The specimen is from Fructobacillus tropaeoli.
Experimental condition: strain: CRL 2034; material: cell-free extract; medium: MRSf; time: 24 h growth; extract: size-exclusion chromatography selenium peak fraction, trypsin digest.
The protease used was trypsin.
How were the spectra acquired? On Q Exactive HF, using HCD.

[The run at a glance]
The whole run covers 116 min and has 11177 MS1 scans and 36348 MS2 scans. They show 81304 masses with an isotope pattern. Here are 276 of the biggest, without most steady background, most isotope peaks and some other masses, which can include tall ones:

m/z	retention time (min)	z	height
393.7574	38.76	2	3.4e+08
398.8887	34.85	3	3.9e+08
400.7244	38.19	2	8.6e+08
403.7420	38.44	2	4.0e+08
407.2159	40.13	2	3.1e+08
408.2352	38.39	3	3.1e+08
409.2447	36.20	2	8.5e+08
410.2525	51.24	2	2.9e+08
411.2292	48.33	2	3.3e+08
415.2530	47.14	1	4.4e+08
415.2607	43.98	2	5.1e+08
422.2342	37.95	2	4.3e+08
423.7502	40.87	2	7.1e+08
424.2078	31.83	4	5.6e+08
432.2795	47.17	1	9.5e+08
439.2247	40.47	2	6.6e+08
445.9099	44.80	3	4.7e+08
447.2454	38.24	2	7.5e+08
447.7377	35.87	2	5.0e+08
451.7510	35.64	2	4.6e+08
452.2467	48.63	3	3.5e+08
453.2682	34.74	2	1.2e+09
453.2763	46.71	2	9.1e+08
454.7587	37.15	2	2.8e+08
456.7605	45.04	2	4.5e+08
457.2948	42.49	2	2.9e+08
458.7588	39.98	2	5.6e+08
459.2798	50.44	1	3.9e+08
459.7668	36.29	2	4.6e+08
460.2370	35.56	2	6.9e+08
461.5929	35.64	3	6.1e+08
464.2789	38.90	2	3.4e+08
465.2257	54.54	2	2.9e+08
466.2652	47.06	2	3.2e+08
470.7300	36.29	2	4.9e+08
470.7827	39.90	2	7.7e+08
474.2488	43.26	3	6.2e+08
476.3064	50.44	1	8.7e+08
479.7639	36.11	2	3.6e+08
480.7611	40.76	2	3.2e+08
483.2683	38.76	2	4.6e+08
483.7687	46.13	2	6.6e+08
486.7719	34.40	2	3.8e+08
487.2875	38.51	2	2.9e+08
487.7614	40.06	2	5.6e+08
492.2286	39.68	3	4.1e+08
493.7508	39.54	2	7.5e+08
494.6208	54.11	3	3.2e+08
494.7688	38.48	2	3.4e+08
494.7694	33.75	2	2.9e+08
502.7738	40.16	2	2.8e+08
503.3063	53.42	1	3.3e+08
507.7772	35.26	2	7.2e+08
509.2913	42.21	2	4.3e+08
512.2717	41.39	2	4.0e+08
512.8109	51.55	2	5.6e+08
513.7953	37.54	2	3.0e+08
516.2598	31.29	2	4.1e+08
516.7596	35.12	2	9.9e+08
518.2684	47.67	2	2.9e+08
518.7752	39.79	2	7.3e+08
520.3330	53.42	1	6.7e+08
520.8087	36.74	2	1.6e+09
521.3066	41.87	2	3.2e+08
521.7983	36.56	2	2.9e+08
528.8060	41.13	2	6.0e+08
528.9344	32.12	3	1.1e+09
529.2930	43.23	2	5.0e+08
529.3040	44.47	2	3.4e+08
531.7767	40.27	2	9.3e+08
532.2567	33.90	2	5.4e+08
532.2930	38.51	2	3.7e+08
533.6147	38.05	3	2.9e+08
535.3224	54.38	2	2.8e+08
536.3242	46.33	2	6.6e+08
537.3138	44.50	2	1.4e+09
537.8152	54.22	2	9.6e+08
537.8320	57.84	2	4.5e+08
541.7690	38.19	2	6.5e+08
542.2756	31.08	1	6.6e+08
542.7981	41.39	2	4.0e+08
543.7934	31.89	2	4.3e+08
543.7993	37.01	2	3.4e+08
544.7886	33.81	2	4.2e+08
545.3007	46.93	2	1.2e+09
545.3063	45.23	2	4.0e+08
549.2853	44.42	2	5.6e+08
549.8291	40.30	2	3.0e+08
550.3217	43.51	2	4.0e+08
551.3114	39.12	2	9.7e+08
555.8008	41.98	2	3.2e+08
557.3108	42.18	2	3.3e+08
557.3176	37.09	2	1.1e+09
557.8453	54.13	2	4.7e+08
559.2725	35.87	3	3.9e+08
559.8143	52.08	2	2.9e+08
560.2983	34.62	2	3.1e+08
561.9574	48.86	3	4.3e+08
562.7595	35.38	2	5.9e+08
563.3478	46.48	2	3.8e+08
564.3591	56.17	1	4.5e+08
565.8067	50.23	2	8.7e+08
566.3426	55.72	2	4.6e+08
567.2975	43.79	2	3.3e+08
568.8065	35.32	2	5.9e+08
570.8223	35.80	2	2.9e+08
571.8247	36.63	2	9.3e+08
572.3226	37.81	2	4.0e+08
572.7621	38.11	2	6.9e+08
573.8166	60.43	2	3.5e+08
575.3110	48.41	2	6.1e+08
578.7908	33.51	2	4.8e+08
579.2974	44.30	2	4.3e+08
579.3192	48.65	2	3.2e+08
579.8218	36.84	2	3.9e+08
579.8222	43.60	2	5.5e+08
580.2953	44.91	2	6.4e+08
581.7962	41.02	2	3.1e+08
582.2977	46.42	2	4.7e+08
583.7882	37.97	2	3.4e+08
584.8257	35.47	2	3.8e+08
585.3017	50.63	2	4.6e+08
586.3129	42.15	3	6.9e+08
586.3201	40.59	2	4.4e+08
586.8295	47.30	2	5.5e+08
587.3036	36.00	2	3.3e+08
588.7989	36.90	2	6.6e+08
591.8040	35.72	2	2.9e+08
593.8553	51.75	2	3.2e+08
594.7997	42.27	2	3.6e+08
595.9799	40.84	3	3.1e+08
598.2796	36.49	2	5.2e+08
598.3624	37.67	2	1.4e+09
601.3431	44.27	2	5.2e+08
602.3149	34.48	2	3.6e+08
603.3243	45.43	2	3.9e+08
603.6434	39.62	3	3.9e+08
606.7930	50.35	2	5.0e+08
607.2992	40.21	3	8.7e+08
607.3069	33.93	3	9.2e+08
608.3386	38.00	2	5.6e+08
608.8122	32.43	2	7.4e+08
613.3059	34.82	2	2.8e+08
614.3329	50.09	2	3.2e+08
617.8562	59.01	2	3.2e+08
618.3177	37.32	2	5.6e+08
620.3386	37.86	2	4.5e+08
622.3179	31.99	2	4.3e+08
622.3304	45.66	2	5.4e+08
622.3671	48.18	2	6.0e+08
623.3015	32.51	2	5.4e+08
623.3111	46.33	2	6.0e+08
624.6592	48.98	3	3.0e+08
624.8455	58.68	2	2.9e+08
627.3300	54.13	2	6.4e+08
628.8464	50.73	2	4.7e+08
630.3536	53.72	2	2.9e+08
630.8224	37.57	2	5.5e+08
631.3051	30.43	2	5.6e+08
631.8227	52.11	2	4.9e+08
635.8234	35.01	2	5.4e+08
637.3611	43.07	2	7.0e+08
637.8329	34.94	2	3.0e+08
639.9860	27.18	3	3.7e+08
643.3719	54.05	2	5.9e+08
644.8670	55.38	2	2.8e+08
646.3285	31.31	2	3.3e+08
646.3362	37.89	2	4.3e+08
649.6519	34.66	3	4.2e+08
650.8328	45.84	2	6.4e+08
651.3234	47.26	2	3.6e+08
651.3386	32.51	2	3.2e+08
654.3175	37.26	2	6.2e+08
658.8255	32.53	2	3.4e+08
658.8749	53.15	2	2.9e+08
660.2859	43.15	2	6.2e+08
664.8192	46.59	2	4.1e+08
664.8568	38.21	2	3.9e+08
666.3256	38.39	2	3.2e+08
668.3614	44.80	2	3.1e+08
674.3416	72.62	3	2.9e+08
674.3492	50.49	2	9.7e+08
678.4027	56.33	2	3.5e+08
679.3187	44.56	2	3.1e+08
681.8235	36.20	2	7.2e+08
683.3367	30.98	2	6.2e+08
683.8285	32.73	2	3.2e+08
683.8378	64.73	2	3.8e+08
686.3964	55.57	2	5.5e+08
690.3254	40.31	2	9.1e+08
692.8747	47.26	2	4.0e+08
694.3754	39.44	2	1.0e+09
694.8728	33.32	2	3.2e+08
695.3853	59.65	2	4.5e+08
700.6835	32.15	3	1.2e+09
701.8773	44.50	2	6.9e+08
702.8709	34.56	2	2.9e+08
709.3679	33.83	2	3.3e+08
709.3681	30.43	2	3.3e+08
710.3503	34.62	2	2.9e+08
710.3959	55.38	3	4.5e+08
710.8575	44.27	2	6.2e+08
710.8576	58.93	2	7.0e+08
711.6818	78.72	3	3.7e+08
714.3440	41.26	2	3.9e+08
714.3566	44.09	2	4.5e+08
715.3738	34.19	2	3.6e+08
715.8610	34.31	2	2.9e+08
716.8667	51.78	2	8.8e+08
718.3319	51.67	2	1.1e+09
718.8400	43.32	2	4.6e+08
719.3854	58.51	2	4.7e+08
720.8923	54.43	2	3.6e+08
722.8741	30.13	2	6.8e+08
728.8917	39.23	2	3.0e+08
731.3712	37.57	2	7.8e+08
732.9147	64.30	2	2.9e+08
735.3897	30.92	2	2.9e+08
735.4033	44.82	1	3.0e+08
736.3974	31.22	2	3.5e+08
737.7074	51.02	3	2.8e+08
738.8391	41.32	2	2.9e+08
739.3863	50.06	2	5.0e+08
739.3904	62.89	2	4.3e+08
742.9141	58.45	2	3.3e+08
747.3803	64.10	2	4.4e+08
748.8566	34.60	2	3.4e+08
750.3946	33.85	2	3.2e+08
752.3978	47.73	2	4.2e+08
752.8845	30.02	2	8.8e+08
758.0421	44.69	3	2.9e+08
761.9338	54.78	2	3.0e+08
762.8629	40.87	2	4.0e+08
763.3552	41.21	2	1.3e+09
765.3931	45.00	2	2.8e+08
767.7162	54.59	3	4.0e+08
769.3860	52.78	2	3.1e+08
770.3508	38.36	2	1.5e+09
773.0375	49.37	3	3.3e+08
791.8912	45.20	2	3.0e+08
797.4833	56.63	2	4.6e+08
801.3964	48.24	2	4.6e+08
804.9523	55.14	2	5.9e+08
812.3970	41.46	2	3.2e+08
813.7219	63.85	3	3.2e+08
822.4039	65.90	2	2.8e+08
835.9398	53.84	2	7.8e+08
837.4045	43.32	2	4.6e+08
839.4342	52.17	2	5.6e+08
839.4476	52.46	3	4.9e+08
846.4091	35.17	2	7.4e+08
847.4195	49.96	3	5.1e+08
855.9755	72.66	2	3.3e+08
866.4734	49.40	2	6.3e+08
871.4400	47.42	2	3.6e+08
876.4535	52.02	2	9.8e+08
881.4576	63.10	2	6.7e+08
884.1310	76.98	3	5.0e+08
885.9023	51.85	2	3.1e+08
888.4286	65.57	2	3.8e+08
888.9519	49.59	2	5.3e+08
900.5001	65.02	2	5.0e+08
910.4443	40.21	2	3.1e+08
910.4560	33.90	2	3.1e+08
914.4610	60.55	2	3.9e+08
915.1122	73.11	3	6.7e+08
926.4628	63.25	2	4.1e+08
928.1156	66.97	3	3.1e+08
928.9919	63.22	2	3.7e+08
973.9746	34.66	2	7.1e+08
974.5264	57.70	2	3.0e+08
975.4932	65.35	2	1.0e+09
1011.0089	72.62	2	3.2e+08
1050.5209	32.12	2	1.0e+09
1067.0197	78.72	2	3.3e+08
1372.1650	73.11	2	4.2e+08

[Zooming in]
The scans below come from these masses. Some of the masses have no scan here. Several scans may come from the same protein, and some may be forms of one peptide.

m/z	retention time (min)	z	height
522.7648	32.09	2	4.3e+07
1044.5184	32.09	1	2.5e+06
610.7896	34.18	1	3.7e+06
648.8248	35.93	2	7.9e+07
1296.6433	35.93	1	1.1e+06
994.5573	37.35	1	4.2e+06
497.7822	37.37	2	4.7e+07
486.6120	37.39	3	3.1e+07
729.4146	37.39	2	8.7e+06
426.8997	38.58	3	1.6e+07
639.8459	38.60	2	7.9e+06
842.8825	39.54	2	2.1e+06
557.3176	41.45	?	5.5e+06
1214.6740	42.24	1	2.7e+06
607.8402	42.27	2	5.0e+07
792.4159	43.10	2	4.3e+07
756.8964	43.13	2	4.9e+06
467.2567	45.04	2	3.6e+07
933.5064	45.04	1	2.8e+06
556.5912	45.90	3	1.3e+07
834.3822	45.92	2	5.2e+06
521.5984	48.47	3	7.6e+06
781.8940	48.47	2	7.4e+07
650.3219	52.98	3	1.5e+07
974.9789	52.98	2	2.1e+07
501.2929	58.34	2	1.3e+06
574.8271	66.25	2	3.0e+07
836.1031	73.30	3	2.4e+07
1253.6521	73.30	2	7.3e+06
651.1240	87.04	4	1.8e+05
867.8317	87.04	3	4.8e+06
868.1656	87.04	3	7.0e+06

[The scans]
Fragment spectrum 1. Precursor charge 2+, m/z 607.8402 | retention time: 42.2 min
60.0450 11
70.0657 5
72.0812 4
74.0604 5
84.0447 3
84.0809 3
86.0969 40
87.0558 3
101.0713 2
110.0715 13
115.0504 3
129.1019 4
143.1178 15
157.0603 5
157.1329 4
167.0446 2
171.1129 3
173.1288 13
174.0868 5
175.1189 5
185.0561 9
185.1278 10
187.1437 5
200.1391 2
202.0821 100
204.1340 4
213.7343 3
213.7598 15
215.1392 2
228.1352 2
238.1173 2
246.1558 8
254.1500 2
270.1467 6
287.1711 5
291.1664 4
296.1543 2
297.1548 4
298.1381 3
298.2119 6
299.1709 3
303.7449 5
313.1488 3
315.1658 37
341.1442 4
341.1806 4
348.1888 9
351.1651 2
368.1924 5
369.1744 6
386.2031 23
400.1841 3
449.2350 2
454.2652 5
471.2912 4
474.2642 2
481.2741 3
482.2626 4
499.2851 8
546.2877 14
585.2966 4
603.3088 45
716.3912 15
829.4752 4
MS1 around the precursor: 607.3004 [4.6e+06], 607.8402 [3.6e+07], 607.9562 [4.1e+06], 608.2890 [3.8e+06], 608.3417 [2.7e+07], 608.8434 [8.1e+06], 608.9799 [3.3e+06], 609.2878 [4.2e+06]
Ions assigned:
60.05 a1+
70.07 immonium P
74.06 immonium T
84.08 immonium K-NH3
86.10 immonium L/I
87.06 immonium N
129.10 y1-H2O+
143.12 internal-LG-CO
157.13 internal-IA-CO
171.11 internal-LG
174.09 a2+
185.06 b2-NH3+
185.13 internal-IA
200.14 internal-NI-CO
202.08 b2+
204.13 y2+
228.14 internal-NI
287.17 a3+
291.17 y3+
297.15 b3-H2O+
298.14 b3-NH3+
298.21 internal-IAL
299.17 internal-NIA
313.15 internal-GPTG
315.17 b3+
348.19 y4+
368.19 b4-H2O+
369.17 b4-NH3+
386.20 b4+
400.18 internal-PTGSG
449.24 y5+
471.29 a5+
481.27 b5-H2O+
482.26 b5-NH3+
499.29 b5+
546.29 y6+
585.30 y7-H2O+
603.31 y7+
716.39 y8+
829.48 y9+
Likeliest peptide: SNIALLGPTGSGK, probability 0.99
From: ATP-dependent Clp protease ATP-binding subunit ClpX (clpX, A0A3F3GX74)

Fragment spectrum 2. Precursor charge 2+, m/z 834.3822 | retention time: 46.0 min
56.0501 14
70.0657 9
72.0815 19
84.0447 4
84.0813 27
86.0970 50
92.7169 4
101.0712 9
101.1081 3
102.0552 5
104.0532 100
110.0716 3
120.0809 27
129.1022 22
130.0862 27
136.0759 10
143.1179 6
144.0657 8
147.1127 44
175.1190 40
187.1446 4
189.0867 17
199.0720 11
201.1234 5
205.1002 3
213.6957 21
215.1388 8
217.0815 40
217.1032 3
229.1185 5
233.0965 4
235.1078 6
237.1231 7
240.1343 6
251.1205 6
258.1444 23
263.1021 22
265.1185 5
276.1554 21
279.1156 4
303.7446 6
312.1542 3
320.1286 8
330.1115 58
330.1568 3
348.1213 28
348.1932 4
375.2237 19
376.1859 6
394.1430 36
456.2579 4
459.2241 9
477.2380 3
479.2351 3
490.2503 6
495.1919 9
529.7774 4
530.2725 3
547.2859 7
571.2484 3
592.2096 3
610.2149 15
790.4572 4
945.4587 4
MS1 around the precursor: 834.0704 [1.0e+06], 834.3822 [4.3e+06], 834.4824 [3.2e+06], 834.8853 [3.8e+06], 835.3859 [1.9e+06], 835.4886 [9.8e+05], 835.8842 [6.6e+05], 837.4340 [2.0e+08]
Ions assigned:
70.07 immonium P
72.08 immonium V
84.04 immonium E-H2O
84.08 immonium K-NH3
86.10 immonium L/I
101.11 immonium K
102.06 immonium E
104.05 immonium M
120.08 immonium F
129.10 y1-H2O+
130.09 y1-NH3+
147.11 y1+
189.09 a2+
199.07 b2-H2O+
201.12 internal-DI-CO
205.10 internal-TM-CO
217.08 b2+
229.12 internal-DI
233.10 internal-TM
235.11 internal-FD-CO
251.12 internal-MF-CO
258.14 y2-H2O+
263.10 internal-FD
276.16 y2+
279.12 internal-MF
320.13 a3+
330.11 b3-H2O+
348.12 b3+
375.22 y3+
376.19 internal-FDI
394.14 internal-MFD
490.25 y4+
495.19 b4+
529.78 y9++
571.25 internal-PSRDD
592.21 b5-H2O+
610.21 b5+
945.46 y8+
Likeliest peptide: DTMFDIPSRDDVEK, probability 0.99
From: ATP-dependent Clp protease ATP-binding subunit ClpX (clpX, A0A3F3GX74)

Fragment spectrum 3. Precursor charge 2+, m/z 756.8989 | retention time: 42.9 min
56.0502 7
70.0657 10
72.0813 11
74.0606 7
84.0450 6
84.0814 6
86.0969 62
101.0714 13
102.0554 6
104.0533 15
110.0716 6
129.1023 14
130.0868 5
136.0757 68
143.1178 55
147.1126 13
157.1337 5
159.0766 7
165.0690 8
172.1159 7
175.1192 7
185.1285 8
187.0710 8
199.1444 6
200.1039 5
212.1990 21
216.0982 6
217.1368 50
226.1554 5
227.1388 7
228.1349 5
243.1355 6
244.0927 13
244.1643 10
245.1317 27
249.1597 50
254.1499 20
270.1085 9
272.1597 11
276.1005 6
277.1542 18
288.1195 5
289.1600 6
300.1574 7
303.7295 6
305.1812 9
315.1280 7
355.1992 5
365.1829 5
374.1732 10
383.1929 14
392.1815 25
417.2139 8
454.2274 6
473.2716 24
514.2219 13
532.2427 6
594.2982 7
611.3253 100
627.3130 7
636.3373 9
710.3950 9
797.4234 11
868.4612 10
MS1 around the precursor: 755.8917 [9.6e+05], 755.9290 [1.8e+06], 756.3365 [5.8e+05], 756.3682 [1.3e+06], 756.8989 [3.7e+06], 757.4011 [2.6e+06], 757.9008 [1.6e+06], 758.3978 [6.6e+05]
Ions assigned:
70.07 immonium P
72.08 immonium V
74.06 immonium T
84.05 immonium E-H2O
86.10 immonium L/I
101.07 immonium Q
102.06 immonium E
104.05 immonium M
175.12 y1+
217.14 a2+
245.13 b2+
254.15 internal-GTI-H2O
270.11 internal-EGT-H2O
272.16 internal-GTI
288.12 internal-EGT
289.16 y3+
300.16 internal-LEG
355.20 internal-ASVP
374.17 b3+
532.24 b5+
594.30 y6-NH3+
611.33 y6+
627.31 b6-H2O+
710.40 y7+
797.42 y8+
868.46 y9+
Likeliest peptide: MLEGTIASVPPQGGR, probability 0.99
From: ATP-dependent Clp protease ATP-binding subunit ClpX (clpX, A0A3F3GX74)

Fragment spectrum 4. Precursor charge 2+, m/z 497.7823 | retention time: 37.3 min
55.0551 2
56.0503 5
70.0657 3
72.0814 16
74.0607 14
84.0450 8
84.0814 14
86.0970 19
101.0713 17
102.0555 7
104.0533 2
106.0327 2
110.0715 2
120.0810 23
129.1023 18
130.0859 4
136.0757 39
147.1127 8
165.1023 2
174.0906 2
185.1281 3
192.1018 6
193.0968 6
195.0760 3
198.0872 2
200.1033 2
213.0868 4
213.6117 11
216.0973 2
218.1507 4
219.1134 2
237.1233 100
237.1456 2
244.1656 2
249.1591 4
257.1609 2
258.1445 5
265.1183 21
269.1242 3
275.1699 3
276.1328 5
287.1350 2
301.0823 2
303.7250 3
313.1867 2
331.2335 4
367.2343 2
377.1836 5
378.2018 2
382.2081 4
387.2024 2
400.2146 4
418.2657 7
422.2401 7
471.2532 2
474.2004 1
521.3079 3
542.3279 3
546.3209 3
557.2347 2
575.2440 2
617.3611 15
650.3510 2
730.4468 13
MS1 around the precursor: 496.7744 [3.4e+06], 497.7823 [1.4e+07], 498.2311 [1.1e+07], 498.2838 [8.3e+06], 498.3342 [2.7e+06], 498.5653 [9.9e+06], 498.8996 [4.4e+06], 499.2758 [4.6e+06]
Ions assigned:
74.06 a1+
84.05 immonium Q-NH3
84.08 immonium K-NH3
86.10 immonium L/I
101.07 immonium Q
129.10 y1-H2O+
130.09 y1-NH3+
136.08 immonium Y
147.11 y1+
185.13 internal-LA
198.09 internal-QS-H2O
200.10 internal-AQ
216.10 internal-QS
218.15 y2+
237.12 a2+
265.12 b2+
269.12 internal-AQS-H2O
287.14 internal-AQS
313.19 internal-LAQ
331.23 y3+
378.20 b3+
418.27 y4+
546.32 y5+
617.36 y6+
730.45 y7+
Likeliest peptide: TYLAQSLAK, probability 0.99
From: ATP-dependent Clp protease ATP-binding subunit ClpX (clpX, A0A3F3GX74)

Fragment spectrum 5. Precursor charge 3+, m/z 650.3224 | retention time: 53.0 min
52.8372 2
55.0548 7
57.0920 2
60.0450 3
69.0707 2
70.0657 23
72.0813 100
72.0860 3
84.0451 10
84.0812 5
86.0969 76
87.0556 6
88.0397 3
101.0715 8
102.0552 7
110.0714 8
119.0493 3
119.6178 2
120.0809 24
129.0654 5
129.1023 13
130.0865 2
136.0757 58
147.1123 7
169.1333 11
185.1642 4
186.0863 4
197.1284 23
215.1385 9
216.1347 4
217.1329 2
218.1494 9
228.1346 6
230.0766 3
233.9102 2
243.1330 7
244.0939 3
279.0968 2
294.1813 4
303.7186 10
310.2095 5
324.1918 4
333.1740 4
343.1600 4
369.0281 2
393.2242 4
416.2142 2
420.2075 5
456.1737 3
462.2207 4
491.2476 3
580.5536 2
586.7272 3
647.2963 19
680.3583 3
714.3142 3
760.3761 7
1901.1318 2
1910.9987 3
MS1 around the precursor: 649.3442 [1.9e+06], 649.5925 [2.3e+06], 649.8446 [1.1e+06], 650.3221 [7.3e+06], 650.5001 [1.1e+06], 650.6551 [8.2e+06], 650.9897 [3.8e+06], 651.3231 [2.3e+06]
Ions assigned:
72.08 immonium V
84.05 immonium E-H2O
84.08 immonium K-NH3
86.10 immonium L/I
87.06 immonium N
88.04 immonium D
101.07 immonium Q
102.06 a1+
129.10 y1-H2O+
130.09 y1-NH3+
136.08 immonium Y
147.11 y1+
186.09 internal-GQ
215.14 a2+
218.15 y2+
228.13 internal-NL
230.08 internal-ND
243.13 b2+
244.09 internal-EN
279.10 internal-DY
324.19 b3-H2O+
333.17 y3+
343.16 internal-VEN
462.22 y4+
491.25 internal-DYVI
647.30 y6+
680.36 b6-H2O+
760.38 y7+
Likeliest peptide: EIVENLNDYVIGQEDAK, probability 0.90
From: ATP-dependent Clp protease ATP-binding subunit ClpX (clpX, A0A3F3GX74)

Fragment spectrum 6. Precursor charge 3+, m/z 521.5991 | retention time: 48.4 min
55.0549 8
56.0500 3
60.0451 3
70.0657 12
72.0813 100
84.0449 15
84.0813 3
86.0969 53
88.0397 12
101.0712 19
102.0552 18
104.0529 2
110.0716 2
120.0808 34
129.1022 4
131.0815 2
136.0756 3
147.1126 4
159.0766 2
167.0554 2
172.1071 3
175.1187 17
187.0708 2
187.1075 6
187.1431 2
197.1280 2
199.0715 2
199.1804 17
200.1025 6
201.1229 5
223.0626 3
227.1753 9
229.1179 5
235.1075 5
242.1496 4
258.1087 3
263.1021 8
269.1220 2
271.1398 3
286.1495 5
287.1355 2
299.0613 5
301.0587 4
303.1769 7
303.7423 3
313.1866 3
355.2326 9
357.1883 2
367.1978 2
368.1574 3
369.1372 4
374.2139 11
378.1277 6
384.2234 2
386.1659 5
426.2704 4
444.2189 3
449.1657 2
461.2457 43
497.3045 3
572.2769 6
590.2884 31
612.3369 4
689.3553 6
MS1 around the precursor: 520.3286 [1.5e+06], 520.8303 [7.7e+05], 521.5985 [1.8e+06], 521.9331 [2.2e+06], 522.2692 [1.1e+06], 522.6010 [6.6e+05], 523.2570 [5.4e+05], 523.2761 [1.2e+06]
Ions assigned:
60.05 immonium S
72.08 immonium V
84.04 immonium E-H2O
86.10 immonium L/I
88.04 immonium D
101.07 immonium Q
102.06 immonium E
120.08 immonium F
131.08 internal-SA-CO
159.08 internal-SA
172.11 internal-QA-CO
175.12 y1+
187.07 internal-AD
199.18 a2+
200.10 internal-QA
201.12 internal-VE-CO
227.18 b2+
229.12 internal-VE
235.11 internal-DF-CO
242.15 internal-LQ
258.11 internal-AAD
263.10 internal-DF
271.14 internal-QAA
286.15 y2-NH3+
287.14 y5-NH3++
303.18 y2+
313.19 internal-LQA
355.23 b3+
357.19 y3-NH3+
374.21 y3+
378.13 internal-DFD
384.22 internal-LQAA
386.17 internal-QAAD
426.27 b4+
444.22 y4-NH3+
449.17 internal-ADFD
461.25 y4+
497.30 b5+
572.28 y5-H2O+
590.29 y5+
612.34 b6+
689.36 y6+
Likeliest peptide: LLQAADFDVESAQR, probability 0.99
From: ATP-dependent Clp protease ATP-binding subunit ClpX (clpX, A0A3F3GX74)

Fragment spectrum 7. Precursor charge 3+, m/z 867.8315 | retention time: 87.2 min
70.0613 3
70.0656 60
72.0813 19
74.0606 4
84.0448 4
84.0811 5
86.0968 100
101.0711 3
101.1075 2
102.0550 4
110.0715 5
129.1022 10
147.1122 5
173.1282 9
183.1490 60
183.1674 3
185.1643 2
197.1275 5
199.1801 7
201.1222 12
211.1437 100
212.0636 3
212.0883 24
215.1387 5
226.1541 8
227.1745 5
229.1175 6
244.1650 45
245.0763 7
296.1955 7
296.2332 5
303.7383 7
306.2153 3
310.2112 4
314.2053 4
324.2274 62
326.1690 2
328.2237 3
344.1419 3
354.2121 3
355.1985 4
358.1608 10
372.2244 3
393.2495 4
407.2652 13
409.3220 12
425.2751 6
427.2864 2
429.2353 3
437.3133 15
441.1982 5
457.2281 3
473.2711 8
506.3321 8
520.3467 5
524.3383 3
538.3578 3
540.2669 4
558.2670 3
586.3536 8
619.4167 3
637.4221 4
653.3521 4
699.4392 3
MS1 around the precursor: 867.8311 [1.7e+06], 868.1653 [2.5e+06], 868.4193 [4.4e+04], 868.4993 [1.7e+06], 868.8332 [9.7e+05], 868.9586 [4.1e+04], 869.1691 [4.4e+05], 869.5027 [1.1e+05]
Ions assigned:
70.07 immonium P
72.08 immonium V
74.06 y1++
84.04 immonium E-H2O
84.08 immonium K-NH3
86.10 immonium L/I
101.07 immonium Q
101.11 immonium K
102.06 immonium E
110.07 immonium H
129.10 y1-H2O+
147.11 y1+
173.13 internal-TV-CO
183.15 a2+
197.13 internal-IT-H2O
199.18 internal-II-CO
201.12 internal-TV
211.14 b2+
215.14 internal-IT
226.15 y2-H2O+
227.17 internal-II
229.12 internal-LD
244.17 y2+
245.08 internal-DE
296.20 internal-ITV-H2O
296.23 a3+
306.22 b3-H2O+
310.21 internal-IIT-H2O
314.21 internal-ITV
324.23 b3+
328.22 internal-IIT
344.14 internal-VED
354.21 y3-H2O+
355.20 y3-NH3+
358.16 internal-LDE
372.22 y3+
425.28 internal-PIIT
429.24 internal-TVLD
437.31 b4+
457.23 internal-VLDE
473.27 y4+
520.35 b5-H2O+
538.36 b5+
586.35 y5+
619.42 b6-H2O+
637.42 b6+
699.44 y6+
Likeliest peptide: LPIITVLDELTVEDLTHILTQPK, probability 0.99
From: ATP-dependent Clp protease ATP-binding subunit ClpX (clpX, A0A3F3GX74)

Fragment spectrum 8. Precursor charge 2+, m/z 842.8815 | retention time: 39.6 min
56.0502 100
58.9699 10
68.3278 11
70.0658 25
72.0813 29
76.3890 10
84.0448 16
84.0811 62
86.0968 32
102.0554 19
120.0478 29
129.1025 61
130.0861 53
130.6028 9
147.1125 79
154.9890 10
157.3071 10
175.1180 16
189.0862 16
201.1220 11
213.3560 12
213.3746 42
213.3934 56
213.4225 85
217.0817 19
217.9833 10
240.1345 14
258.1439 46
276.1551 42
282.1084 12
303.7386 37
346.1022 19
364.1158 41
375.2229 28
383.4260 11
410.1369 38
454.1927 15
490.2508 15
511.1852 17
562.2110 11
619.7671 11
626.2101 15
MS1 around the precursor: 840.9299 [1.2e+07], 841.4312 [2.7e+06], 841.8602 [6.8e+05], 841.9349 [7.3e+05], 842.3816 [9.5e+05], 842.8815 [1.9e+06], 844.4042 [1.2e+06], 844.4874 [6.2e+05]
Ions assigned:
70.07 immonium P
72.08 immonium V
84.04 immonium E-H2O
84.08 immonium K-NH3
86.10 immonium L/I
102.06 immonium E
129.10 y1-H2O+
130.09 y1-NH3+
147.11 y1+
189.09 a2+
217.08 b2+
258.14 y2-H2O+
276.16 y2+
346.10 b3-H2O+
364.12 b3+
375.22 y3+
410.14 internal-M(ox)FD
490.25 y4+
511.19 b4+
562.21 b5-CH4SO+
626.21 b5+
Likeliest peptide: DTM(ox)FDIPSRDDVEK with an M+1 precursor, probability 0.99
From: ATP-dependent Clp protease ATP-binding subunit ClpX (clpX, A0A3F3GX74)

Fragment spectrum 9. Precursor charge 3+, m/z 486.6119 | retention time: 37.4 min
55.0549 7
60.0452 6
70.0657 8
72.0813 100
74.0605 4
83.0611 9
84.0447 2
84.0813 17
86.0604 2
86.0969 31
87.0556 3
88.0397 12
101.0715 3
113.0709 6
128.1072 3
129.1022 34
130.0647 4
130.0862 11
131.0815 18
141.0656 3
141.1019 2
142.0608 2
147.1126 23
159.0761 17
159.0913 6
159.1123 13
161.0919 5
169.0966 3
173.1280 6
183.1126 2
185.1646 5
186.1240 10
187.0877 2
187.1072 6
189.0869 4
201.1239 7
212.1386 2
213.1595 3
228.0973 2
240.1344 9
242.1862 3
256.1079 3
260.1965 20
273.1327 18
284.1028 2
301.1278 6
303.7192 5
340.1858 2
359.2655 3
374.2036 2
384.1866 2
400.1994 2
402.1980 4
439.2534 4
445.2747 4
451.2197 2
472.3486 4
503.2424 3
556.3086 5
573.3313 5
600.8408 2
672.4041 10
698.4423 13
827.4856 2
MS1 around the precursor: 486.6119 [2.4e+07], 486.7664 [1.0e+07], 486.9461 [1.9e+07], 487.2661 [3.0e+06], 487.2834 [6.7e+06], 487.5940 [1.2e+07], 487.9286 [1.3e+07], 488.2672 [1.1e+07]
Ions assigned:
60.05 immonium S
70.07 immonium P
72.08 immonium V
74.06 y1++
84.04 immonium E-H2O
84.08 immonium K-NH3
86.10 immonium L/I
129.10 y1-H2O+
130.09 y1-NH3+
131.08 a2+
141.07 b2-H2O+
147.11 y1+
159.08 b2+
159.11 internal-SV-CO
161.09 internal-TS-CO
169.10 internal-SV-H2O
173.13 internal-VT-CO
183.11 internal-VT-H2O
185.16 internal-LV-CO
186.12 internal-GK
187.11 internal-SV
189.09 internal-TS
201.12 internal-VT
213.16 internal-LV
240.13 b3-H2O+
242.19 y2-H2O+
260.20 y2+
340.19 internal-PEL
359.27 y3+
374.20 internal-TSGK
402.20 internal-SGKE
439.25 internal-PELV
472.35 y4+
503.24 b6+
600.84 y11++
698.44 y6+
827.49 y7+
Likeliest peptide: ASVTSGKEPELVLK, probability 0.99
From: ATP-dependent Clp protease ATP-binding subunit ClpX (clpX, A0A3F3GX74)

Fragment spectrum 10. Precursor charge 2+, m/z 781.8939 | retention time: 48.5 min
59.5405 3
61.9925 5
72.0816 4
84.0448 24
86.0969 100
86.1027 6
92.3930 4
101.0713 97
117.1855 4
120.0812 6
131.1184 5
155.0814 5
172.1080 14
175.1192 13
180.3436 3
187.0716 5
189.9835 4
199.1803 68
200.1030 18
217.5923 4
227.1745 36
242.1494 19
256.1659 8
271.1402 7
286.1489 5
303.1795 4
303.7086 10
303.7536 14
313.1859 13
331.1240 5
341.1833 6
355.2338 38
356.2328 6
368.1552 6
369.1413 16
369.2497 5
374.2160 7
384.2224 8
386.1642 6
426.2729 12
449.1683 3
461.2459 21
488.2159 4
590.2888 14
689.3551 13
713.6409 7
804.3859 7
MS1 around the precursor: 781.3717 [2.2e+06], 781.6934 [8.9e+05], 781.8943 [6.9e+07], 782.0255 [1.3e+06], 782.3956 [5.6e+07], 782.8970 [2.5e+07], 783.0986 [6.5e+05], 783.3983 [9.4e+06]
The same neutral mass as scan 6, in a different charge state and at about the same time. Shared peaks include scan 6's b3+, b4+, y1+, y2+, y3+, y4+, y5+ and y6+.
Ions assigned:
72.08 immonium V
84.04 immonium E-H2O
86.10 immonium L/I
101.07 immonium Q
120.08 immonium F
172.11 internal-QA-CO
175.12 y1+
187.07 internal-AD
199.18 a2+
200.10 internal-QA
227.17 b2+
242.15 internal-LQ
271.14 internal-QAA
286.15 y2-NH3+
303.18 y2+
313.19 internal-LQA
355.23 b3+
374.22 y3+
384.22 internal-LQAA
386.16 internal-QAAD
426.27 b4+
449.17 internal-ADFD
461.25 y4+
590.29 y5+
689.36 y6+
804.39 y7+
Likeliest peptide: LLQAADFDVESAQR, probability 0.99
From: ATP-dependent Clp protease ATP-binding subunit ClpX (clpX, A0A3F3GX74)

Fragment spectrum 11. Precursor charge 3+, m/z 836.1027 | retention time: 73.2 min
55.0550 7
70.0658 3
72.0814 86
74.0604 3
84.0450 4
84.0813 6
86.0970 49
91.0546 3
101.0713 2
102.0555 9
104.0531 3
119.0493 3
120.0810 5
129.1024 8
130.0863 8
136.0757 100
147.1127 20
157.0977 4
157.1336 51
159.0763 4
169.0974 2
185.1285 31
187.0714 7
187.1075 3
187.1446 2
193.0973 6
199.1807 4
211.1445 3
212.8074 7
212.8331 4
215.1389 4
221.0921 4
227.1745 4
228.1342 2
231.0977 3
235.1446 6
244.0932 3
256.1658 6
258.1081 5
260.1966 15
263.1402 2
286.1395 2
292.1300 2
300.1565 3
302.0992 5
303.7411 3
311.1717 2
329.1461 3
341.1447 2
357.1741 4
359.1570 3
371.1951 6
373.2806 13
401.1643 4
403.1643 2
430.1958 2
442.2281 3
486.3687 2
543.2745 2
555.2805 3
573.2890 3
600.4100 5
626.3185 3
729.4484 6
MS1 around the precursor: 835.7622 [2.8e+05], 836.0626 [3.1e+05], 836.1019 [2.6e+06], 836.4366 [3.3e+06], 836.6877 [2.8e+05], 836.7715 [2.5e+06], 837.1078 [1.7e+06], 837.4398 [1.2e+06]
Ions assigned:
72.08 immonium V
74.06 y1++
84.05 immonium E-H2O
84.08 immonium K-NH3
86.10 immonium L/I
102.06 immonium E
129.10 y1-H2O+
130.09 y1-NH3+
136.08 immonium Y
147.11 y1+
157.10 internal-VG
157.13 a2+
159.08 internal-AD-CO
185.13 b2+
187.07 internal-AD
187.14 y3++
193.10 internal-GY-CO
199.18 internal-IL-CO
215.14 internal-TL
221.09 internal-GY
227.17 internal-IL
228.13 internal-NI
231.10 internal-TE
235.14 internal-YV-CO
244.09 internal-EN
256.17 b3+
258.11 internal-ADA
260.20 y2+
263.14 internal-YV
286.14 internal-VGE
292.13 internal-AGY
300.16 internal-IAD
302.10 internal-GED
357.17 internal-ENI
359.16 internal-ADAT
371.20 b4+
373.28 y3+
401.16 internal-VGED
442.23 b5+
486.37 y4+
543.27 b6+
600.41 y5+
626.32 b7-H2O+
729.45 y6+
Likeliest peptide: AIADATTLTEAGYVGEDVENILLK, probability 0.90
From: ATP-dependent Clp protease ATP-binding subunit ClpX (clpX, A0A3F3GX74)

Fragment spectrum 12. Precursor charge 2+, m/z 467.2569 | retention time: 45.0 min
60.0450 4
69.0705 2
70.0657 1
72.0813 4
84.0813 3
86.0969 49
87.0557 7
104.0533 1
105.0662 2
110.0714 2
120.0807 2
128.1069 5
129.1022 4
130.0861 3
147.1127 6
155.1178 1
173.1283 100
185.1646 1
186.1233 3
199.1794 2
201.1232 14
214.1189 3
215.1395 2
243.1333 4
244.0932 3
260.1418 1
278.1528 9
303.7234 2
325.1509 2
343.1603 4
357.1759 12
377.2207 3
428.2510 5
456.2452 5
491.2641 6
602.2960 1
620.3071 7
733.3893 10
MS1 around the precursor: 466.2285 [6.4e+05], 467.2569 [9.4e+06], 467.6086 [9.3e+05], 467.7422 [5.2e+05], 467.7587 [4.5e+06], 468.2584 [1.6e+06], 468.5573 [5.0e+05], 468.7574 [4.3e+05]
Ions assigned:
60.05 a1+
72.08 immonium V
84.08 immonium K-NH3
86.10 immonium L/I
87.06 immonium N
104.05 immonium M
129.10 y1-H2O+
130.09 y1-NH3+
147.11 y1+
173.13 a2+
186.12 internal-NV-CO
201.12 b2+
214.12 internal-NV
215.14 internal-IE-CO
243.13 internal-IE
244.09 internal-EN
260.14 y2-H2O+
278.15 y2+
325.15 internal-ENV-H2O
343.16 internal-ENV
357.18 internal-IEN
377.22 y3+
456.25 internal-IENV
491.26 y4+
602.30 y5-H2O+
620.31 y5+
733.39 y6+
Likeliest peptide: SIIENVMK, probability 0.99
From: ATP-dependent Clp protease ATP-binding subunit ClpX (clpX, A0A3F3GX74)

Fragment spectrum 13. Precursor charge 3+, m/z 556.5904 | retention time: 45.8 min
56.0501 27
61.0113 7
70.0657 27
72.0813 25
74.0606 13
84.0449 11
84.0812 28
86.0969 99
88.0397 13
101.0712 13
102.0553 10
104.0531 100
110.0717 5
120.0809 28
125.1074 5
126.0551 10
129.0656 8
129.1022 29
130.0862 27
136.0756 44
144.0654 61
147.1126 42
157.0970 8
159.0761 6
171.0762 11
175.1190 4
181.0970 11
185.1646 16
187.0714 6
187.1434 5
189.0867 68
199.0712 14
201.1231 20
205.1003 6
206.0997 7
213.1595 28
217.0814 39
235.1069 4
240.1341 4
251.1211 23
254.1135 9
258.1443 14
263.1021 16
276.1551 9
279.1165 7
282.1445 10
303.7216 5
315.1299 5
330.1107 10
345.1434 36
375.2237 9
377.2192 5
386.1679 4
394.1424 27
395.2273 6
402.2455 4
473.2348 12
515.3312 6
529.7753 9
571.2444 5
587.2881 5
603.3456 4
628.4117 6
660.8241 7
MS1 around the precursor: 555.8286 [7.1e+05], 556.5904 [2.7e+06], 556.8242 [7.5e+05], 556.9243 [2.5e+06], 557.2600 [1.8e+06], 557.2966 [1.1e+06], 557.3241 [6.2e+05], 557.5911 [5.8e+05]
Same neutral mass as scan 2, at another charge and at about the same time. Recurring here: that scan's b2+, y1+, y2+, y3+ and y9++.
Ions assigned:
70.07 immonium P
72.08 immonium V
74.06 y1++
84.04 immonium E-H2O
84.08 immonium K-NH3
86.10 immonium L/I
88.04 a1+
102.06 immonium E
104.05 immonium M
120.08 immonium F
129.10 y1-H2O+
130.09 y1-NH3+
147.11 y1+
189.09 a2+
199.07 b2-H2O+
217.08 b2+
235.11 internal-FD-CO
251.12 internal-MF-CO
258.14 y2-H2O+
263.10 internal-FD
276.16 y2+
279.12 internal-MF
330.11 b3-H2O+
375.22 y3+
394.14 internal-MFD
473.23 y8++
529.78 y9++
571.24 internal-PSRDD
587.29 y10++
660.82 y11++
Likeliest peptide: DTMFDIPSRDDVEK, probability 0.99
From: ATP-dependent Clp protease ATP-binding subunit ClpX (clpX, A0A3F3GX74)

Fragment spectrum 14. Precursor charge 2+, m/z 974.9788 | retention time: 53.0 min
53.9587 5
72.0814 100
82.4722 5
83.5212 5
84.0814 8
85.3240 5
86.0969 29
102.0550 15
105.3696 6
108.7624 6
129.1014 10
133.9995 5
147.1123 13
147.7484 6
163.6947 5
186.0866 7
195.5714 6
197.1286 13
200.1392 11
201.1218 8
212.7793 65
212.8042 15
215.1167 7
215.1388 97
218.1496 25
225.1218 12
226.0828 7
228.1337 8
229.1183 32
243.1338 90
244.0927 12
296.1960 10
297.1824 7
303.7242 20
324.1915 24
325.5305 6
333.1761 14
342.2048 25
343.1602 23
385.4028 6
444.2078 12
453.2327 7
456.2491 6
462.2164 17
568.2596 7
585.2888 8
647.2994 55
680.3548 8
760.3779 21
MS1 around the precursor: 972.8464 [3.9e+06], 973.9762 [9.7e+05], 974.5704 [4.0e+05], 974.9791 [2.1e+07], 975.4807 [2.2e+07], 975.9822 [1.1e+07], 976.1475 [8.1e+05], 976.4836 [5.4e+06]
The same neutral mass as scan 5, at another charge and at about the same time. The peaks in common include that scan's b2+, y1+, y2+, y3+, y4+, y6+ and y7+.
Ions assigned:
72.08 immonium V
84.08 immonium K-NH3
86.10 immonium L/I
102.06 a1+
129.10 y1-H2O+
147.11 y1+
186.09 internal-GQ
200.14 y2-H2O+
201.12 y2-NH3+
215.14 a2+
218.15 y2+
225.12 b2-H2O+
226.08 internal-EN-H2O
228.13 internal-NL
229.12 internal-VE
243.13 b2+
244.09 internal-EN
324.19 b3-H2O+
333.18 y3+
342.20 b3+
343.16 internal-VEN
444.21 y4-H2O+
453.23 b4-H2O+
462.22 y4+
568.26 b5-NH3+
585.29 b5+
647.30 y6+
680.35 b6-H2O+
760.38 y7+
Likeliest peptide: EIVENLNDYVIGQEDAK, probability 0.99
From: ATP-dependent Clp protease ATP-binding subunit ClpX (clpX, A0A3F3GX74)

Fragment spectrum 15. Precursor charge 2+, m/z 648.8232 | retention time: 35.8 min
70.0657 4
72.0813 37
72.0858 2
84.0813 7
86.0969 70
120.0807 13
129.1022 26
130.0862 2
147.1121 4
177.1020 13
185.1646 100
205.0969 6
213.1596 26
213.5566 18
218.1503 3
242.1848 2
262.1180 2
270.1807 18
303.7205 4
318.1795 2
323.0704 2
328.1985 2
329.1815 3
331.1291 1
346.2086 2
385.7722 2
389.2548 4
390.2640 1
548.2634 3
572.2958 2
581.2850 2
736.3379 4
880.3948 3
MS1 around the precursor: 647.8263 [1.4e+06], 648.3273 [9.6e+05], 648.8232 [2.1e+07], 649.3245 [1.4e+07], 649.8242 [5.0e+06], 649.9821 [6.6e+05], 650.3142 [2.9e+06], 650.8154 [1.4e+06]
Ions assigned:
72.08 immonium V
84.08 immonium K-NH3
86.10 immonium L/I
120.08 immonium F
129.10 y1-H2O+
130.09 y1-NH3+
147.11 y1+
177.10 internal-GF-CO
185.16 a2+
205.10 internal-GF
213.16 b2+
218.15 y2+
242.18 a3+
262.12 internal-GFG
270.18 b3+
318.18 internal-IGF
328.20 y3-H2O+
329.18 y3-NH3+
346.21 y3+
548.26 y5+
736.34 y7+
880.39 y9+
Likeliest peptide: VIGFGSSTSDQAK, probability 0.99
From: ATP-dependent Clp protease ATP-binding subunit ClpX (clpX, A0A3F3GX74)

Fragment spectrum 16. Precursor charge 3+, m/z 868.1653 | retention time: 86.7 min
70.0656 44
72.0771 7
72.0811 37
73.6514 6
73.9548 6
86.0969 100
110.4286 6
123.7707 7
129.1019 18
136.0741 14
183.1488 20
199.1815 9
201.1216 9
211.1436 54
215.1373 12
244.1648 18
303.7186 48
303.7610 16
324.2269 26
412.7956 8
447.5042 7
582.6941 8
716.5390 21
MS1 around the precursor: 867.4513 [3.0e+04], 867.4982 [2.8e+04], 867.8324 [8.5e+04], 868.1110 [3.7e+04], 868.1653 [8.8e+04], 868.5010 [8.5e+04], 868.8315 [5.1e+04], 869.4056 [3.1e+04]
Ions assigned:
70.07 immonium P
72.08 immonium V
86.10 immonium L/I
129.10 y1-H2O+
183.15 a2+
201.12 internal-TV
211.14 b2+
215.14 internal-IT
244.16 y2+
324.23 b3+
Likeliest peptide: LPIITVLDELTVEDLTHILTQPK with an M+1 precursor, probability 0.60
From: ATP-dependent Clp protease ATP-binding subunit ClpX (clpX, A0A3F3GX74), if the peptide is right

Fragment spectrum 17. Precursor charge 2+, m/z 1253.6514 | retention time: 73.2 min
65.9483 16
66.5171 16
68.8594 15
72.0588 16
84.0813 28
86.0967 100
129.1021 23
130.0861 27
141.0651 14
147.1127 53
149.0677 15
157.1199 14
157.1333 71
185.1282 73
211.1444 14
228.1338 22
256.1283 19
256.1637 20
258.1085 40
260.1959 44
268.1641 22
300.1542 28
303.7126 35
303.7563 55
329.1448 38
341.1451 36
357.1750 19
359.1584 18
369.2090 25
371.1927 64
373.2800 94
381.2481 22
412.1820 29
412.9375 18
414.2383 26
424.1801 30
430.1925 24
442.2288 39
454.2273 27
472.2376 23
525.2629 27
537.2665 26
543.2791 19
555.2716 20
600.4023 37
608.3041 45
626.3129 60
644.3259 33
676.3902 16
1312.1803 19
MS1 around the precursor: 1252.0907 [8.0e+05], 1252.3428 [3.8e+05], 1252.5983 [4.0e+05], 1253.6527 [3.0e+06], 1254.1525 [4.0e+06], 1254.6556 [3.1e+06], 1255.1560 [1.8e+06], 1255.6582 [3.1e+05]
The same neutral mass as scan 11, at another charge and at about the same time. Recurring here: scan 11's b3+, b4+, b5+, b6+, y1+, y2+, y3+ and y5+.
Ions assigned:
84.08 immonium K-NH3
86.10 immonium L/I
129.10 y1-H2O+
130.09 y1-NH3+
147.11 y1+
157.13 a2+
185.13 b2+
228.13 internal-NI
256.16 b3+
258.11 internal-ADA
260.20 y2+
300.15 internal-IAD
357.18 internal-ENI
359.16 internal-ADAT
371.19 b4+
373.28 y3+
442.23 b5+
525.26 b6-H2O+
543.28 b6+
600.40 y5+
626.31 b7-H2O+
644.33 b7+
Likeliest peptide: AIADATTLTEAGYVGEDVENILLK, probability 0.90
From: ATP-dependent Clp protease ATP-binding subunit ClpX (clpX, A0A3F3GX74)

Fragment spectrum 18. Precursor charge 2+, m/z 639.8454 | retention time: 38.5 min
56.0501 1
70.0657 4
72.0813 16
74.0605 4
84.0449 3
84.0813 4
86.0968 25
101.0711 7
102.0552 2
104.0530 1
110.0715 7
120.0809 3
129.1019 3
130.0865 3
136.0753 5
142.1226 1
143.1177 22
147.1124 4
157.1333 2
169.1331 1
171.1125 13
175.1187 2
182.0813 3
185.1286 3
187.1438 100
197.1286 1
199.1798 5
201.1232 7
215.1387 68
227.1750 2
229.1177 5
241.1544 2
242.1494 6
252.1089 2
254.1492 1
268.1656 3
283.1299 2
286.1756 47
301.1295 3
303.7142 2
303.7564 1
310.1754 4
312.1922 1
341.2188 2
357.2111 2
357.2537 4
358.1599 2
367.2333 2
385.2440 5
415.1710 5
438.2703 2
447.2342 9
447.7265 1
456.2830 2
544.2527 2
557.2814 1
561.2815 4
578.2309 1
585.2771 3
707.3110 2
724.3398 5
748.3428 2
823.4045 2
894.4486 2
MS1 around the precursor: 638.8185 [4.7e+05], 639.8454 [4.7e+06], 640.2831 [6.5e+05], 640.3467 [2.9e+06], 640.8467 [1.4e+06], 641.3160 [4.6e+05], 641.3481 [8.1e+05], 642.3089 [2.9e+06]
Ions assigned:
72.08 immonium V
74.06 a1+
84.08 immonium K-NH3
86.10 immonium L/I
110.07 immonium H
129.10 y1-H2O+
130.09 y1-NH3+
136.08 immonium Y
143.12 internal-AV-CO
147.11 y1+
157.13 internal-LA-CO
171.11 internal-AV
185.13 internal-LA
187.14 a2+
197.13 b2-H2O+
215.14 b2+
242.15 internal-AVA
252.11 internal-NH
268.17 b3-H2O+
286.18 b3+
301.13 internal-HY
310.18 y2+
341.22 internal-AVAV
367.23 b4-H2O+
385.24 b4+
415.17 internal-YNH
438.27 b5-H2O+
447.23 y3+
447.73 y7++
456.28 b5+
544.25 y4-NH3+
561.28 y4+
578.23 internal-YNHY
707.31 y5-NH3+
724.34 y5+
823.40 y6+
894.45 y7+
Likeliest peptide: TLAVAVYNHYK, probability 0.99
From: ATP-dependent Clp protease ATP-binding subunit ClpX (clpX, A0A3F3GX74)

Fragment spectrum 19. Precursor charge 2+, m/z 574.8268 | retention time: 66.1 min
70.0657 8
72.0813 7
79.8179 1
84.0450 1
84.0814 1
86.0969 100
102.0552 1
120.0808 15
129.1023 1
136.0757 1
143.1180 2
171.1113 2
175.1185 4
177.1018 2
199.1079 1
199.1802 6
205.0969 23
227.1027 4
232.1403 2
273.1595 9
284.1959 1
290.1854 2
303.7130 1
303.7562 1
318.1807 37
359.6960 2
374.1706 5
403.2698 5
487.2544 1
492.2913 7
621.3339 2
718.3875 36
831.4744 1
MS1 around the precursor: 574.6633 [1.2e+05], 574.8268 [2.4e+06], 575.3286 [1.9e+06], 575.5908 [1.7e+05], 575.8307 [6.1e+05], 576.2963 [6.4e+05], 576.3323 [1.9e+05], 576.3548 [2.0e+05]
Ions assigned:
70.07 immonium P
84.05 immonium E-H2O
86.10 immonium L/I
102.06 immonium E
120.08 immonium F
143.12 internal-GL-CO
171.11 internal-GL
175.12 y1+
177.10 a2+
199.11 internal-PE-CO
205.10 b2+
227.10 internal-PE
232.14 y2+
284.20 internal-GLI
290.19 a3+
318.18 b3+
359.70 y6++
374.17 internal-PEF
487.25 internal-IPEF
492.29 y4+
621.33 y5+
718.39 y6+
831.47 y7+
Likeliest peptide: FGLIPEFIGR, probability 0.99
From: ATP-dependent Clp protease ATP-binding subunit ClpX (clpX, A0A3F3GX74)

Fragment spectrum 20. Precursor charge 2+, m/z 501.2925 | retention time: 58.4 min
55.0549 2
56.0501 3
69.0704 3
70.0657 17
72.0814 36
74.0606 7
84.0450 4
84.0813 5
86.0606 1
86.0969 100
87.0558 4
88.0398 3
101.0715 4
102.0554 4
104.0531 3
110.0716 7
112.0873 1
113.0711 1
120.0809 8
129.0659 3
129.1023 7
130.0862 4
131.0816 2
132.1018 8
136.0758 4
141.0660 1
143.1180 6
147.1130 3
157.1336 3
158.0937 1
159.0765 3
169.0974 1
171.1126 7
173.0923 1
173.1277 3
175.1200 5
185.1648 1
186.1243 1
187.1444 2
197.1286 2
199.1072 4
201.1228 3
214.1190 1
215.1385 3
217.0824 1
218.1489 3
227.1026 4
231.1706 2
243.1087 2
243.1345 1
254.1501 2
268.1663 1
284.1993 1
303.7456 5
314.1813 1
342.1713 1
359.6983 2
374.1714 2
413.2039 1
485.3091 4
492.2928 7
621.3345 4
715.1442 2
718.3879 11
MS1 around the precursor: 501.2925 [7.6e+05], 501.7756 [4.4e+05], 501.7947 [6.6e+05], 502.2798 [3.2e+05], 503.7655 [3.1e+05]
Ions assigned:
70.07 immonium P
84.05 immonium E-H2O
86.10 immonium L/I
102.06 immonium E
112.09 immonium R-NH3
120.08 immonium F
143.12 a2+
158.09 y1-NH3+
171.11 b2+
175.12 y1+
199.11 internal-PE-CO
227.10 internal-PE
284.20 b3+
359.70 y6++
374.17 internal-PEF
492.29 y4+
621.33 y5+
718.39 y6+
Likeliest peptide: GLIPEFIGR, probability 0.45
From: ATP-dependent Clp protease ATP-binding subunit ClpX (clpX, A0A3F3GX74), if the peptide is right

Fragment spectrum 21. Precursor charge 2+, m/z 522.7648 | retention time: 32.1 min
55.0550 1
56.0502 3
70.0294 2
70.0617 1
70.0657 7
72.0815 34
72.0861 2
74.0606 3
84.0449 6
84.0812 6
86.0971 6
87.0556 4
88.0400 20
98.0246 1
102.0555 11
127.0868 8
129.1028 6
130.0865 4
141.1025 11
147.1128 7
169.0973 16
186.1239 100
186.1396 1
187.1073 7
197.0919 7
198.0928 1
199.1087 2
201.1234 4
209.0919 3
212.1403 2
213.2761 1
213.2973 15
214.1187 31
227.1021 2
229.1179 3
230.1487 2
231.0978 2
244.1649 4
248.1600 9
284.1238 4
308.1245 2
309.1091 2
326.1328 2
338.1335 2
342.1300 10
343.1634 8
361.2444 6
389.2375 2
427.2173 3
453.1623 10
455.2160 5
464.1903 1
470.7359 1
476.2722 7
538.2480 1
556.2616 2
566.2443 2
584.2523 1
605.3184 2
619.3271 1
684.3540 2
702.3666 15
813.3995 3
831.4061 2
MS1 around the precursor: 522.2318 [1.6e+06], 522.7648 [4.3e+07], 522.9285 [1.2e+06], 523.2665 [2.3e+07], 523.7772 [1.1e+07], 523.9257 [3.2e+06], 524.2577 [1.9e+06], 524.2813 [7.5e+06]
Ions assigned:
70.07 immonium P
72.08 immonium V
74.06 immonium T
84.04 immonium E-H2O
84.08 immonium K-NH3
86.10 immonium L/I
87.06 a1+
88.04 immonium D
102.06 immonium E
129.10 y1-H2O+
130.09 y1-NH3+
147.11 y1+
186.12 a2+
197.09 b2-NH3+
198.09 b2-NH3+ M+1
199.11 internal-EP-CO
201.12 internal-VE-CO
209.09 internal-EP-H2O
214.12 b2+
227.10 internal-EP
229.12 internal-VE
230.15 y2-H2O+
248.16 y2+
326.13 b3-NH3+
342.13 internal-PED
343.16 b3+
361.24 y3+
455.22 internal-VEPE
476.27 y4+
556.26 internal-PEDLT
605.32 y5+
684.35 y6-H2O+
702.37 y6+
813.40 y7-H2O+
831.41 y7+
Likeliest peptide: NVEPEDLTK, probability 0.99
From: ATP-dependent Clp protease ATP-binding subunit ClpX (clpX, A0A3F3GX74)

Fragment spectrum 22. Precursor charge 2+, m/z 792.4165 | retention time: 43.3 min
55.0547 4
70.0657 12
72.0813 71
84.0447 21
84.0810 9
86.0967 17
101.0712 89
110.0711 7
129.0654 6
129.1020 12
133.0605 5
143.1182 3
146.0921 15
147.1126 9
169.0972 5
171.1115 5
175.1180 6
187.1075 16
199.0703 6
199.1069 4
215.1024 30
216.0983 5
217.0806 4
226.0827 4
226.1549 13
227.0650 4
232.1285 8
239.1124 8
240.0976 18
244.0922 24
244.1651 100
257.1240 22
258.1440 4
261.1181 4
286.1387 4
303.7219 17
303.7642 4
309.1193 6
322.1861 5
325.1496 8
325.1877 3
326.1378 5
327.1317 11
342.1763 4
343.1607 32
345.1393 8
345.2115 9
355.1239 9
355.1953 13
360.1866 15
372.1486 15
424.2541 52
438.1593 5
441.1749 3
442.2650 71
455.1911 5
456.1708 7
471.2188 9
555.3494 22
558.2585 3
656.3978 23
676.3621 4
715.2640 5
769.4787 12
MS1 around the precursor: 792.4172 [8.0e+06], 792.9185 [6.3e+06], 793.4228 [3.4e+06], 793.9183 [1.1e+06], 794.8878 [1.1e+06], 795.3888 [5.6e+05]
Ions assigned:
70.07 immonium P
72.08 immonium V
84.04 immonium E-H2O
84.08 immonium K-NH3
86.10 immonium L/I
101.07 immonium Q
129.10 y1-H2O+
147.11 y1+
171.11 internal-PT-CO
187.11 a2+
199.07 internal-SE-H2O
199.11 internal-PT
215.10 b2+
216.10 internal-QS
217.08 internal-SE
226.15 y2-H2O+
244.09 internal-DQ
244.17 y2+
257.12 internal-QQ
325.15 b3-H2O+
326.14 b3-NH3+
327.13 internal-QSE-H2O
343.16 b3+
345.14 internal-QSE
345.21 y3+
372.15 internal-DQQ
424.25 y4-H2O+
442.27 y4+
471.22 b4+
555.35 y5+
656.40 y6+
676.36 y12-H2O++
769.48 y7+
Likeliest peptide: VDQQSEQLTLPTPK, probability 0.99
From: ATP-dependent Clp protease ATP-binding subunit ClpX (clpX, A0A3F3GX74)

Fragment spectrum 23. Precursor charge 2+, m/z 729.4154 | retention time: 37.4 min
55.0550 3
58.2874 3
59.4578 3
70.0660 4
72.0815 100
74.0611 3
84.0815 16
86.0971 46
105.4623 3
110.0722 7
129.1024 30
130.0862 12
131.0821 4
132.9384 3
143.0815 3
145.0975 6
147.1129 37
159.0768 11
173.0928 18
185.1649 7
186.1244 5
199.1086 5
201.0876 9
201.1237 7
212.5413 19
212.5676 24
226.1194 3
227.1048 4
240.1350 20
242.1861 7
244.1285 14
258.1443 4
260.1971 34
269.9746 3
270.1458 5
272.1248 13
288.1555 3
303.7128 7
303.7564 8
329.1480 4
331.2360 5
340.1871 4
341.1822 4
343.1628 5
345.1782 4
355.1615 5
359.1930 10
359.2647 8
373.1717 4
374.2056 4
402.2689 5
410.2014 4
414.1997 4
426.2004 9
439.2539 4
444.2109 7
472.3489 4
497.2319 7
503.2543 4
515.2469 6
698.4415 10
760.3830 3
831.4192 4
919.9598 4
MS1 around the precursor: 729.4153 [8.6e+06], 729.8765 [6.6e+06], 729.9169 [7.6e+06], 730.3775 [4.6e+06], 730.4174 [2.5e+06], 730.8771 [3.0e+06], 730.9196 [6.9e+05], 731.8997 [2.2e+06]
The same neutral mass as scan 9, in a different charge state and at about the same time. Shared peaks include scan 9's b2+, y1+, y2+, y3+, y4+ and y6+.
Ions assigned:
70.07 immonium P
72.08 immonium V
74.06 immonium T
84.08 immonium K-NH3
86.10 immonium L/I
129.10 y1-H2O+
130.09 y1-NH3+
131.08 a2+
147.11 y1+
159.08 b2+
186.12 internal-GK
199.11 internal-EP-CO
201.12 internal-VT
227.10 internal-EP
240.14 b3-H2O+
242.19 y2-H2O+
258.14 b3+
260.20 y2+
270.15 internal-SVT-H2O
288.16 internal-SVT
340.19 internal-PEL
341.18 b4-H2O+
345.18 internal-VTSG
359.19 b4+
359.26 y3+
374.21 internal-TSGK
439.25 internal-PELV
472.35 y4+
698.44 y6+
760.38 b8+
Likeliest peptide: ASVTSGKEPELVLK, probability 0.99
From: ATP-dependent Clp protease ATP-binding subunit ClpX (clpX, A0A3F3GX74)

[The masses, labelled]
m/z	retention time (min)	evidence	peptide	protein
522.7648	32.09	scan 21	NVEPEDLTK	clpX
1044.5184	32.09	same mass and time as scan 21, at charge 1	NVEPEDLTK	clpX
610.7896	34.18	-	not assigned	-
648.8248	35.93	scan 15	VIGFGSSTSDQAK	clpX
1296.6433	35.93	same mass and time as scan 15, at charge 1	VIGFGSSTSDQAK	clpX
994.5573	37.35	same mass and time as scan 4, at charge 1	TYLAQSLAK	clpX
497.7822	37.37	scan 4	TYLAQSLAK	clpX
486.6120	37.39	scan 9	ASVTSGKEPELVLK	clpX
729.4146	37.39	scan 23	ASVTSGKEPELVLK	clpX
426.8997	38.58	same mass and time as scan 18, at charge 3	TLAVAVYNHYK	clpX
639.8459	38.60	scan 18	TLAVAVYNHYK	clpX
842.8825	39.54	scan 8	DTM(ox)FDIPSRDDVEK with an M+1 precursor	clpX
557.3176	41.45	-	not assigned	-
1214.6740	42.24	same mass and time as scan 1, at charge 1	SNIALLGPTGSGK	clpX
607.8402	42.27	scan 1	SNIALLGPTGSGK	clpX
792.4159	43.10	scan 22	VDQQSEQLTLPTPK	clpX
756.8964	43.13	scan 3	MLEGTIASVPPQGGR	clpX
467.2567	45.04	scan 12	SIIENVMK	clpX
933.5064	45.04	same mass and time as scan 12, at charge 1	SIIENVMK	clpX
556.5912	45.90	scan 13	DTMFDIPSRDDVEK	clpX
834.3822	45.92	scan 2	DTMFDIPSRDDVEK	clpX
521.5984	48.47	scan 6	LLQAADFDVESAQR	clpX
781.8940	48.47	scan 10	LLQAADFDVESAQR	clpX
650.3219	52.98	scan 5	EIVENLNDYVIGQEDAK	clpX
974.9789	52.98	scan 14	EIVENLNDYVIGQEDAK	clpX
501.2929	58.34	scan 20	GLIPEFIGR (only a guess)	clpX, if the peptide is right
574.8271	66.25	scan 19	FGLIPEFIGR	clpX
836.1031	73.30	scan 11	AIADATTLTEAGYVGEDVENILLK	clpX
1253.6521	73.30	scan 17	AIADATTLTEAGYVGEDVENILLK	clpX
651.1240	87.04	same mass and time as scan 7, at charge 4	LPIITVLDELTVEDLTHILTQPK	clpX
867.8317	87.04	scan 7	LPIITVLDELTVEDLTHILTQPK	clpX
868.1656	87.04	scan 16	LPIITVLDELTVEDLTHILTQPK with an M+1 precursor (uncertain)	clpX, if the peptide is right

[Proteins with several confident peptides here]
- Scans 1, 2, 3, 4, 5, 6, 7, 8, 9, 10, 11, 12, 13, 14, 15, 17, 18, 19, 21, 22 and 23: 15 peptides of ATP-dependent Clp protease ATP-binding subunit ClpX (clpX, A0A3F3GX74). These scans cover residues 64-94, 96-106, 123-144, 151-188, 224-238, 276-288, 298-339, 383-404 and 410-423 of its 428 residues. Scans 16 and 20 may belong here too.